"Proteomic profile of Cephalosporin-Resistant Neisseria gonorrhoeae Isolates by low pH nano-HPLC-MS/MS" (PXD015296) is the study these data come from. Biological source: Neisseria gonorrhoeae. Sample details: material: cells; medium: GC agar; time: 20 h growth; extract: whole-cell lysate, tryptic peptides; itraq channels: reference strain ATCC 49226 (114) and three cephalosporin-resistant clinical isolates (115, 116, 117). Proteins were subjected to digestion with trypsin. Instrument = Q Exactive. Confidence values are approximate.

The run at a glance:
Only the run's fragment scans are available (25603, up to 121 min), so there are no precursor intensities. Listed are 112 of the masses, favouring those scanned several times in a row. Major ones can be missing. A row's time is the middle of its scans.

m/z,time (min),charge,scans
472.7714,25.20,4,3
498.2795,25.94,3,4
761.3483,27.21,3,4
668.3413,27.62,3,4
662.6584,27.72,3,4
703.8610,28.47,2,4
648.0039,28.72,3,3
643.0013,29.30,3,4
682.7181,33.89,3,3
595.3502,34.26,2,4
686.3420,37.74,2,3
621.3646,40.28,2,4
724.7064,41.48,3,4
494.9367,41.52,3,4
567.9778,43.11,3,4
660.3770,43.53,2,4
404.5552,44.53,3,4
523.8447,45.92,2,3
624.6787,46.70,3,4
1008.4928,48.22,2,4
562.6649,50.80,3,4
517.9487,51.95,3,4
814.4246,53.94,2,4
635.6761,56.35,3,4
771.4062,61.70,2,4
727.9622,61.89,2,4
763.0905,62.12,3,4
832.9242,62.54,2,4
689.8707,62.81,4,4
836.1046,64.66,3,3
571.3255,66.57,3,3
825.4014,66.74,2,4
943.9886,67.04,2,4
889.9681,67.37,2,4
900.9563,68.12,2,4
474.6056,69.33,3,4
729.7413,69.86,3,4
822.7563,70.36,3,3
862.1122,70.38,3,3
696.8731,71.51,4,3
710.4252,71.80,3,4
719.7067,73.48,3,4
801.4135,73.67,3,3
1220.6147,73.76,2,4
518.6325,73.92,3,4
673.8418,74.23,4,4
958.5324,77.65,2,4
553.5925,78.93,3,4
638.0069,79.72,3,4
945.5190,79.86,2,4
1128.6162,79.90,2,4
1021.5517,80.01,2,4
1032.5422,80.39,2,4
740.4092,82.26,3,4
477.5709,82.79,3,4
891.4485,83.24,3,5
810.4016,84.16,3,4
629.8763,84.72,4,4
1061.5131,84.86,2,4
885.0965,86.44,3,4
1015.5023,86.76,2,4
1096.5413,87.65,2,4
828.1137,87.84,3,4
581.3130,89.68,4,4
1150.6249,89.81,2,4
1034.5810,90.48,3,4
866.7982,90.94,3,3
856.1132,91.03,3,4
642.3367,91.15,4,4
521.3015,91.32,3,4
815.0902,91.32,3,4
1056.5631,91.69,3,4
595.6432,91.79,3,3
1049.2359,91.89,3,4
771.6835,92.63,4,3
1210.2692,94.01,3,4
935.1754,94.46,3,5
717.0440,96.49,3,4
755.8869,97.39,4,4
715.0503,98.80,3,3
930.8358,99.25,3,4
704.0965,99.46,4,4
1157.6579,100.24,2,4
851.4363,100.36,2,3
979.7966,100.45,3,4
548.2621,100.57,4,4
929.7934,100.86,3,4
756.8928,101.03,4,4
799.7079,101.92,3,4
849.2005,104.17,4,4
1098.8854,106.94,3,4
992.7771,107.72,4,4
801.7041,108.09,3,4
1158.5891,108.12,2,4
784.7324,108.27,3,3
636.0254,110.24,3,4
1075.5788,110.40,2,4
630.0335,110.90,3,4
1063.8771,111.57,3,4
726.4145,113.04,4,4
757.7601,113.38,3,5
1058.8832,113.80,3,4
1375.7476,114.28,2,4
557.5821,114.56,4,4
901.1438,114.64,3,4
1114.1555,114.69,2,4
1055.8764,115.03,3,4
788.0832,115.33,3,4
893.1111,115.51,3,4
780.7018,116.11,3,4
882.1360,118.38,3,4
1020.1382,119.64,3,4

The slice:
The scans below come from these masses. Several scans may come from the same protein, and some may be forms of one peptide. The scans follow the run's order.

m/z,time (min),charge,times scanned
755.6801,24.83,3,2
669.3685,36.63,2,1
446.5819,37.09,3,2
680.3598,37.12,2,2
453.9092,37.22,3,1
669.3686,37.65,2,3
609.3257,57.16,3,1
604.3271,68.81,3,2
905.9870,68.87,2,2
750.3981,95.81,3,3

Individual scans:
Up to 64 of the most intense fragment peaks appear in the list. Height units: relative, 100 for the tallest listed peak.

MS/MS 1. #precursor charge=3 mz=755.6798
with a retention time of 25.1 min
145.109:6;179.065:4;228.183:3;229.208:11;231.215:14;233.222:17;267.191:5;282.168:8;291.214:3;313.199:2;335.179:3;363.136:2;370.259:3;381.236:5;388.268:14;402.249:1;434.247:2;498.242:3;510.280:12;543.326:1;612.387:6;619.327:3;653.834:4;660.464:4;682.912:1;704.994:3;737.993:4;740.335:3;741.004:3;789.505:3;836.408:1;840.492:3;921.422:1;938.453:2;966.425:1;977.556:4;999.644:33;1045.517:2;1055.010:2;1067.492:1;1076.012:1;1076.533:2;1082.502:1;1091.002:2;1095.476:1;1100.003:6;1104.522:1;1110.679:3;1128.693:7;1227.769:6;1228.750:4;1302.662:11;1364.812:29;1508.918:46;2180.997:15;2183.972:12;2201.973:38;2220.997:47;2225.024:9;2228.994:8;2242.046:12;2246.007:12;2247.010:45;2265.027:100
Labelled peaks: no assignments
Ranking: none found
Several fragments fit a peptide of similar m/z: (+144.10)-HVEPLEK(+144.10)PK(+144.10) (2+, m/z 754.96): 291.214 = y1 | 381.236 = b2 | 388.268 = y2 | 510.280 = b3 | 660.464 = y3 | 789.505 = y4 | 999.644 = y6 | 1128.693 = y7

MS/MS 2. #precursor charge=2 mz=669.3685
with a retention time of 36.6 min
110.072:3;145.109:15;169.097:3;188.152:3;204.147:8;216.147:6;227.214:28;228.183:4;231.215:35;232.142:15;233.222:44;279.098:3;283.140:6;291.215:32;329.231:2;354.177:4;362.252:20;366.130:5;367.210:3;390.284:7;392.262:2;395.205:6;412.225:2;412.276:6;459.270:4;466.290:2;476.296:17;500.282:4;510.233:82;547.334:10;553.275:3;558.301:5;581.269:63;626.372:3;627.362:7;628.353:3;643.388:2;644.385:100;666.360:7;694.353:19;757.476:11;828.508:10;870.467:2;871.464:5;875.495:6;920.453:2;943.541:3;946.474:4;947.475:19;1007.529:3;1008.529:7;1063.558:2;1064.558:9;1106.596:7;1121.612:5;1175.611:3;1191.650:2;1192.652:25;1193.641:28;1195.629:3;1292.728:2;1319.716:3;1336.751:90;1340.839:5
Labelled peaks: 291.215 = y1 | 362.252 = y2 | 476.296 = y3 | 547.334 = y4 | 644.385 = y5 | 757.476 = y6 | 828.508 = y7 | 943.541 = y8 | 1106.596 = y9 | 232.142 = b1 | 395.205 = b2 | 510.233 = b3 | 581.269 = b4 | 694.353 = b5 | 459.270 = y3-NH3 | 627.362 = y5-NH3 | 204.147 = a1 | 367.210 = a2 | 553.275 = a4 | 666.360 = a5 | 169.097 = PA internal | 279.098 = YD internal | 283.140 = PAN internal | 354.177 = PANA internal | 145.109 = tag ion
Ranking:
1. (+144.10)-SYDALPANAK(+144.10) (99%)

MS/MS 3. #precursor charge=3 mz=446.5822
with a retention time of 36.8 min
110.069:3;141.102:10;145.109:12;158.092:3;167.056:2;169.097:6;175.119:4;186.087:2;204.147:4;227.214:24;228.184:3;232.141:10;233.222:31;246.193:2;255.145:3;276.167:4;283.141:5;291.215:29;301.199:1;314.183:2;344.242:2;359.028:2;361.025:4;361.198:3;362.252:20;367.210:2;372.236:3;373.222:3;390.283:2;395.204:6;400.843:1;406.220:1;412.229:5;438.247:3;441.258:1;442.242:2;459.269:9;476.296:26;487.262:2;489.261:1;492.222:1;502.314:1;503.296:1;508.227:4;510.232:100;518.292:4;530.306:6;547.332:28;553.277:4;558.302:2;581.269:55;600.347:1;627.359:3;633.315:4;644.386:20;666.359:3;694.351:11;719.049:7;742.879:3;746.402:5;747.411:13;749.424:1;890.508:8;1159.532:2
The same neutral mass as scan 2, in a different charge state and at about the same time. Shared peaks include scan 2's b3, b4, b5, y1, y2, y3, y4 and y5.
Labelled peaks: 291.215 = y1 | 362.252 = y2 | 476.296 = y3 | 547.332 = y4 | 644.386 = y5 | 232.141 = b1 | 395.204 = b2 | 510.232 = b3 | 581.269 = b4 | 694.351 = b5 | 344.242 = y2-H2O | 459.269 = y3-NH3 | 530.306 = y4-NH3 | 627.359 = y5-NH3 | 314.183 = y5-NH3²⁺ | 492.222 = b3-H2O | 204.147 = a1 | 367.210 = a2 | 553.277 = a4 | 666.359 = a5 | 141.102 = PA-CO internal | 158.092 = AN-CO internal | 169.097 = PA internal | 186.087 = AN internal | 283.141 = PAN internal | 145.109 = tag ion
Ranking:
1. (+144.10)-SYDALPANAK(+144.10) (99%)

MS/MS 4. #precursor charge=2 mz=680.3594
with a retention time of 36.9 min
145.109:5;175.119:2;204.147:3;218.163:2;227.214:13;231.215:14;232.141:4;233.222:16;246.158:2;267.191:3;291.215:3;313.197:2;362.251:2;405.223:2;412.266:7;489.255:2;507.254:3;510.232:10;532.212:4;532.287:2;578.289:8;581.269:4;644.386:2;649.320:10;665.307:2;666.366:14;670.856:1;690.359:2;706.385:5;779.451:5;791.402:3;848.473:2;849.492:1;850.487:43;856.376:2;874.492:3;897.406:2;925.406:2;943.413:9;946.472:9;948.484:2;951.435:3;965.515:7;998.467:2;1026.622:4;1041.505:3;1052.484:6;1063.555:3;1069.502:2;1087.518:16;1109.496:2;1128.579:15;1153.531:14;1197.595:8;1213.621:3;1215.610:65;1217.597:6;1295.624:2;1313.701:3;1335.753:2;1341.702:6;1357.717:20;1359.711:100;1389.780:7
Labelled peaks: no assignments
Ranking: no peptide assigned

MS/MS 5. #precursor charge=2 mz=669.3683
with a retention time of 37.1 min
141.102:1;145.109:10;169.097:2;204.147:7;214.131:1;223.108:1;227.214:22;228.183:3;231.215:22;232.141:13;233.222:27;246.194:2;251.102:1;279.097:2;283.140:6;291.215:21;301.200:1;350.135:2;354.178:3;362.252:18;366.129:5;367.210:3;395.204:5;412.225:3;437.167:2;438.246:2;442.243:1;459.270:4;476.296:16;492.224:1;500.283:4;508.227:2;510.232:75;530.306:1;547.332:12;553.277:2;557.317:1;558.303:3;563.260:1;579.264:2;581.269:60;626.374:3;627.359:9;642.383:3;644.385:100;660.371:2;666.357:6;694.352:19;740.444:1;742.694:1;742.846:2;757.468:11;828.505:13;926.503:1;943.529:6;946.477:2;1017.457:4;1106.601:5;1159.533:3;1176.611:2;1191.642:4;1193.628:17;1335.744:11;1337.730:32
Same precursor as scan 2. The peaks in common include scan 2's y2, y3, y4, y5, y6, y7, y8 and y9.
Labelled peaks: 291.215 = y1 | 362.252 = y2 | 476.296 = y3 | 547.332 = y4 | 644.385 = y5 | 757.468 = y6 | 828.505 = y7 | 943.529 = y8 | 1106.601 = y9 | 232.141 = b1 | 395.204 = b2 | 510.232 = b3 | 581.269 = b4 | 694.352 = b5 | 459.270 = y3-NH3 | 530.306 = y4-NH3 | 627.359 = y5-NH3 | 740.444 = y6-NH3 | 926.503 = y8-NH3 | 492.224 = b3-H2O | 563.260 = b4-H2O | 204.147 = a1 | 367.210 = a2 | 553.277 = a4 | 666.357 = a5 | 1337.730 = precursor | 141.102 = PA-CO internal | 169.097 = PA internal | 251.102 = YD-CO internal | 279.097 = YD internal | 283.140 = PAN internal | 350.135 = YDA internal | 354.178 = PANA internal | 145.109 = tag ion
Ranking:
1. (+144.10)-SYDALPANAK(+144.10) (99%)

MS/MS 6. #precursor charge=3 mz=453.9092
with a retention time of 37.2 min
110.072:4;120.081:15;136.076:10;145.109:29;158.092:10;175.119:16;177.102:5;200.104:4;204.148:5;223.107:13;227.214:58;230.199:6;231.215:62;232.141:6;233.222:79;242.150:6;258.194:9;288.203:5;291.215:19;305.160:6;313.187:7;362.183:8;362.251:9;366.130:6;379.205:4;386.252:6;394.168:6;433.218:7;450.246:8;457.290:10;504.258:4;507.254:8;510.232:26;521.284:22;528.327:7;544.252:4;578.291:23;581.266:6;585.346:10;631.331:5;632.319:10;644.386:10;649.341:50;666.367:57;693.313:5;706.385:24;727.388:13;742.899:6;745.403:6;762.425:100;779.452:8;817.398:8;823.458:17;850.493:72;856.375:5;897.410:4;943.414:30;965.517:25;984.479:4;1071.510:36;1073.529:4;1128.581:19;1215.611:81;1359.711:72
Labelled peaks: no assignments
Ranking: unidentified

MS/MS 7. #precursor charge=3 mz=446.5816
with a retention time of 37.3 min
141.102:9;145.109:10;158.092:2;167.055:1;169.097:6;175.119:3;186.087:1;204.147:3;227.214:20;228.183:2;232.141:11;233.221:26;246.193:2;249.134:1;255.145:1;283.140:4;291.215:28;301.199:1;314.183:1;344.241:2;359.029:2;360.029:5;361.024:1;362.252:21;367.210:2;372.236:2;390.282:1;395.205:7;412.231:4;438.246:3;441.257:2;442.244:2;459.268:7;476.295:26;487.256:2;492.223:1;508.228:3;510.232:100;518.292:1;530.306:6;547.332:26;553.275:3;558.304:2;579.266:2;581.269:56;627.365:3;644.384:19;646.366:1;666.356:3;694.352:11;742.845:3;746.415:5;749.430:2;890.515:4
Same neutral mass as scan 2, at another charge. Recurring here: scan 2's b3, b4, b5, y1, y2, y3, y4 and y5.
Labelled peaks: 291.215 = y1 | 362.252 = y2 | 476.295 = y3 | 547.332 = y4 | 644.384 = y5 | 232.141 = b1 | 395.205 = b2 | 510.232 = b3 | 581.269 = b4 | 694.352 = b5 | 344.241 = y2-H2O | 459.268 = y3-NH3 | 530.306 = y4-NH3 | 627.365 = y5-NH3 | 314.183 = y5-NH3²⁺ | 492.223 = b3-H2O | 204.147 = a1 | 367.210 = a2 | 553.275 = a4 | 666.356 = a5 | 141.102 = PA-CO internal | 158.092 = AN-CO internal | 169.097 = PA internal | 186.087 = AN internal | 283.140 = PAN internal | 145.109 = tag ion
Ranking:
1. (+144.10)-SYDALPANAK(+144.10) (99%)

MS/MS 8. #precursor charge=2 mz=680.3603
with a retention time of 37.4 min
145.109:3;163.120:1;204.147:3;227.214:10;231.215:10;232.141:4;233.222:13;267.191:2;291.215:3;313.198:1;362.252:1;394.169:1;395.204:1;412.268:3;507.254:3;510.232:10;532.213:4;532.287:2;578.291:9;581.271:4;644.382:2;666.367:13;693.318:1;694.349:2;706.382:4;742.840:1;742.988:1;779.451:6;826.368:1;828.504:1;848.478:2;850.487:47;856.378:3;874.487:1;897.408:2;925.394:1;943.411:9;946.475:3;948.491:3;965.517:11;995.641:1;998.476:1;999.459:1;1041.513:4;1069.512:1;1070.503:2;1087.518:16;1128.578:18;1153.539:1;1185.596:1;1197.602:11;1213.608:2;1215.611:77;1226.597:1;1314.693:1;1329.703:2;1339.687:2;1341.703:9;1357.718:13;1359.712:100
Labelled peaks: no assignments
Ranking: unidentified

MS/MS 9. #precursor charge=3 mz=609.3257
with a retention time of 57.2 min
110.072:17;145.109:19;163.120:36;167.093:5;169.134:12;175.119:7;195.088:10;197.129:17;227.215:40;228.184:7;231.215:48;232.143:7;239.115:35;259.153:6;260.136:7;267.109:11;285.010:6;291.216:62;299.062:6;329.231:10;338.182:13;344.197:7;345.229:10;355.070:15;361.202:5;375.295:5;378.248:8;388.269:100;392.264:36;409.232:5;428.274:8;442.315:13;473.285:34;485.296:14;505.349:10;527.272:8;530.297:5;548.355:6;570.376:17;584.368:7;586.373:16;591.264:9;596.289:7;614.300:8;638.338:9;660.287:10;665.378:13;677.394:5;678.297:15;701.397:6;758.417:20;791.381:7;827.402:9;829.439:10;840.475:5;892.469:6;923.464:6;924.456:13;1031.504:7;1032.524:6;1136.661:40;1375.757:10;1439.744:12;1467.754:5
Labelled peaks: 291.216 = y1 | 392.264 = y2 | 505.349 = y3 | 665.378 = y4 | 232.143 = b1 | 345.229 = b2 | 473.285 = b3 | 586.373 = b4 | 892.469 = y7-CH4SO | 145.109 = tag ion
Ranking:
1. (+144.10)-SIQINGISGM(+15.99)C(+57.02)ITK(+144.10) (90%)
Looks chimeric with: (+144.10)-ALLQISEPGMSAAPHR (3+, m/z 608.00): 175.119 = y1 | 329.231 = b2 | 409.232 = y3 | 442.315 = b3 | 570.376 = b4 | 638.338 = y6

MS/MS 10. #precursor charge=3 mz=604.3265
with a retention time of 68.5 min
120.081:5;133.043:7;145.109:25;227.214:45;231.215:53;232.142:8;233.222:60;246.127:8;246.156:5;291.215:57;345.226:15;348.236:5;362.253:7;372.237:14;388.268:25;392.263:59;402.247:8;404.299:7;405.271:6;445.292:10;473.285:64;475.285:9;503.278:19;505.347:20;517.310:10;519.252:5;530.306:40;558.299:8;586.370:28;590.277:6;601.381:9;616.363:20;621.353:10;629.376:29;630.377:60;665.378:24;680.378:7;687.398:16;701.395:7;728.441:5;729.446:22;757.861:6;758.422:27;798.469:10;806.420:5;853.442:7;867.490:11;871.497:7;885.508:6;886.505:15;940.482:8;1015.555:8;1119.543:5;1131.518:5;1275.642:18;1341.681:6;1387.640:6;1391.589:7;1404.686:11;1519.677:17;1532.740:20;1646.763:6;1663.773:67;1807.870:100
Relative to scan 9, this peptide measures about 15.00 Da lighter. The peaks in common include that scan's b1, b2, b3, b4, y1, y2, y3 and y4.
Labelled peaks: 291.215 = y1 | 392.263 = y2 | 505.347 = y3 | 665.378 = y4 | 853.442 = y6 | 232.142 = b1 | 345.226 = b2 | 473.285 = b3 | 586.370 = b4 | 701.395 = b5 | 758.422 = b6 | 871.497 = b7 | 1015.555 = b9 | 445.292 = a3 | 133.043 = immonium C(cam) | 145.109 = tag ion
Ranking:
1. (+144.10)-SIQIN(+0.98)GISGMC(+57.02)ITK(+144.10) (99%)

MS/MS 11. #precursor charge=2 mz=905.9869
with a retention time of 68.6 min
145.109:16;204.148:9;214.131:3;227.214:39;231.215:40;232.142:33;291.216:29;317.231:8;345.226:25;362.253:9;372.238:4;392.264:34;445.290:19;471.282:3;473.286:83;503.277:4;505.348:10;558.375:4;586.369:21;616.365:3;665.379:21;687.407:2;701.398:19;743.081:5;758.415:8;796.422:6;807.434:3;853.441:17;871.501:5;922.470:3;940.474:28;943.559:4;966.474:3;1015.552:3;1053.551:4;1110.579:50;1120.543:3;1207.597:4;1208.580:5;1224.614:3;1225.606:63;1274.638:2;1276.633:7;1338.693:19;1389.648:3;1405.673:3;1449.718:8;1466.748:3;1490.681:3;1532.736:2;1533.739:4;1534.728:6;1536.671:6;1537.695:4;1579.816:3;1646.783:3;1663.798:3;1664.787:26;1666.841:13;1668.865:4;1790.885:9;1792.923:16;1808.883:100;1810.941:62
Same neutral mass as scan 10, in a different charge state and at about the same time. Recurring here: that scan's b6, b7, b9, y1, y2, y3, y4 and y6.
Labelled peaks: 291.216 = y1 | 392.264 = y2 | 505.348 = y3 | 665.379 = y4 | 796.422 = y5 | 853.441 = y6 | 940.474 = y7 | 1053.551 = y8 | 1110.579 = y9 | 1225.606 = y10 | 1338.693 = y11 | 1466.748 = y12 | 232.142 = b1 | 345.226 = b2 | 473.286 = b3 | 586.369 = b4 | 701.398 = b5 | 758.415 = b6 | 871.501 = b7 | 1015.552 = b9 | 922.470 = y7-H2O | 1207.597 = y10-H2O | 1208.580 = y10-NH3 | 1449.718 = y12-NH3 | 204.148 = a1 | 317.231 = a2 | 445.290 = a3 | 558.375 = a4 | 145.109 = tag ion
Ranking:
1. (+144.10)-SIQIN(+0.98)GISGMC(+57.02)ITK(+144.10) (99%)

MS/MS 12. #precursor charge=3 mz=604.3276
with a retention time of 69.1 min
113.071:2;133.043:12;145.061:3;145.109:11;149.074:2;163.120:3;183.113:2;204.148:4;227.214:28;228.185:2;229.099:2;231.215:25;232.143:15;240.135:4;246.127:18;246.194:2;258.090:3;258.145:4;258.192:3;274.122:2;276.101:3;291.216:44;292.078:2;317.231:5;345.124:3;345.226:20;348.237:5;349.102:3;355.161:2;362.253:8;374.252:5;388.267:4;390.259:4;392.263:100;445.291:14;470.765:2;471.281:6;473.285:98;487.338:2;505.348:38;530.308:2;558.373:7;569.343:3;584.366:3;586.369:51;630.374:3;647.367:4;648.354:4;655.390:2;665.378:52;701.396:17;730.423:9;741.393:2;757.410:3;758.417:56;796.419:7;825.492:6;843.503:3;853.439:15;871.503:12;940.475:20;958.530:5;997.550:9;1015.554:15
The same neutral mass as scan 11, at another charge and at about the same time. The peaks in common include that scan's b9, y1, y2, y3, y4, y5, y6 and y7.
Labelled peaks: 291.216 = y1 | 392.263 = y2 | 505.348 = y3 | 665.378 = y4 | 796.419 = y5 | 853.439 = y6 | 940.475 = y7 | 232.143 = b1 | 345.226 = b2 | 473.285 = b3 | 586.369 = b4 | 701.396 = b5 | 758.417 = b6 | 871.503 = b7 | 958.530 = b8 | 1015.554 = b9 | 374.252 = y2-H2O | 487.338 = y3-H2O | 647.367 = y4-H2O | 648.354 = y4-NH3 | 569.343 = b4-NH3 | 741.393 = b6-NH3 | 997.550 = b9-H2O | 204.148 = a1 | 317.231 = a2 | 445.291 = a3 | 558.373 = a4 | 730.423 = a6 | 843.503 = a7 | 145.061 = SG internal | 240.135 = GIS-H2O internal | 246.127 = C(+57.02)I-CO internal | 258.090 = SGM-H2O internal | 258.145 = GIS internal | 274.122 = C(+57.02)I internal | 276.101 = SGM internal | 292.078 = MC(+57.02) internal | 349.102 = GMC(+57.02) internal | 133.043 = immonium C(cam) | 145.109 = tag ion
Ranking:
1. (+144.10)-SIQIN(+0.98)GISGMC(+57.02)ITK(+144.10) (99%)

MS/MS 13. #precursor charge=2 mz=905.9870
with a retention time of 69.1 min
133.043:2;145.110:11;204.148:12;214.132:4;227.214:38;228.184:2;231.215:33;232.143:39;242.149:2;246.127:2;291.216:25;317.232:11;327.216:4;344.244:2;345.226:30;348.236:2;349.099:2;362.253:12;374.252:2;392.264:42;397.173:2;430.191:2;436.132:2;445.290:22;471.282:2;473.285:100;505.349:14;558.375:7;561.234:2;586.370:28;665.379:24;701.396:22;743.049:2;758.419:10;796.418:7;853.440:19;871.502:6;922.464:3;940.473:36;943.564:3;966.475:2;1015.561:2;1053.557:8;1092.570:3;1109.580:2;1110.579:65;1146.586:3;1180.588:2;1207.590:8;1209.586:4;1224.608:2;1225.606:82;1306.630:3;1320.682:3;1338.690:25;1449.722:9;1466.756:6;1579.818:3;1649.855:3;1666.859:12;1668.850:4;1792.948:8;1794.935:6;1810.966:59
The same precursor as scan 11. The peaks in common include scan 11's y5, y6, y7, y8, y9, y10, y11 and y12.
Labelled peaks: 291.216 = y1 | 392.264 = y2 | 505.349 = y3 | 665.379 = y4 | 796.418 = y5 | 853.440 = y6 | 940.473 = y7 | 1053.557 = y8 | 1110.579 = y9 | 1225.606 = y10 | 1338.690 = y11 | 1466.756 = y12 | 232.143 = b1 | 345.226 = b2 | 473.285 = b3 | 586.370 = b4 | 701.396 = b5 | 758.419 = b6 | 871.502 = b7 | 1015.561 = b9 | 1306.630 = b11 | 374.252 = y2-H2O | 922.464 = y7-H2O | 1092.570 = y9-H2O | 1207.590 = y10-H2O | 1320.682 = y11-H2O | 1449.722 = y12-NH3 | 327.216 = b2-H2O | 204.148 = a1 | 317.232 = a2 | 445.290 = a3 | 558.375 = a4 | 1810.966 = precursor | 242.149 = IQ internal | 349.099 = GMC(+57.02) internal | 436.132 = SGMC(+57.02) internal | 133.043 = immonium C(cam) | 145.110 = tag ion
Ranking:
1. (+144.10)-SIQIN(+0.98)GISGMC(+57.02)ITK(+144.10) (99%)

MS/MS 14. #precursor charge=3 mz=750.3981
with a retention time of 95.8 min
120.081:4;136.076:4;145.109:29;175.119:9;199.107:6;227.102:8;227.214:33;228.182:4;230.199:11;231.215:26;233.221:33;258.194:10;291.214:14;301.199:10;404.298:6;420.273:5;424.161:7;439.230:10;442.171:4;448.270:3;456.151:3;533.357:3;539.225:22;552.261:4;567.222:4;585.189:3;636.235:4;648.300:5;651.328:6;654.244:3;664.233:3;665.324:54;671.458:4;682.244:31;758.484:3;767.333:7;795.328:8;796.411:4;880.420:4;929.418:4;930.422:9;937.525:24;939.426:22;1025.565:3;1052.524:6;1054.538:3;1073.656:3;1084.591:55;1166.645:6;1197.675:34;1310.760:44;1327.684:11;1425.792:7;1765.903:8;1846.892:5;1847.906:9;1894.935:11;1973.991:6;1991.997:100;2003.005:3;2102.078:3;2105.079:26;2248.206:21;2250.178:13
Labelled peaks: no assignments
Ranking: no reliable match

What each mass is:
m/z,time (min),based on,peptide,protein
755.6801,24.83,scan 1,unknown,-
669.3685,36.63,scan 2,(+144.10)-SYDALPANAK(+144.10),purA
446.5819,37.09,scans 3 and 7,(+144.10)-SYDALPANAK(+144.10),purA
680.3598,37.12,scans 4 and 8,unknown,-
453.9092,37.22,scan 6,unknown,-
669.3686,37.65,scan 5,(+144.10)-SYDALPANAK(+144.10),purA
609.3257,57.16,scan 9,(+144.10)-SIQINGISGM(+15.99)C(+57.02)ITK(+144.10),purA
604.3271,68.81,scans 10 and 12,(+144.10)-SIQIN(+0.98)GISGMC(+57.02)ITK(+144.10),purA
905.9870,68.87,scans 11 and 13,(+144.10)-SIQIN(+0.98)GISGMC(+57.02)ITK(+144.10),purA
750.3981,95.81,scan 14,unknown,-

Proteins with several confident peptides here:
- Scans 2, 3, 5, 7, 9, 10, 11, 12 and 13: 2 peptides of Adenylosuccinate synthetase (purA, Q5F9J5). These scans cover residues 320-333 and 389-398 of its 432 residues.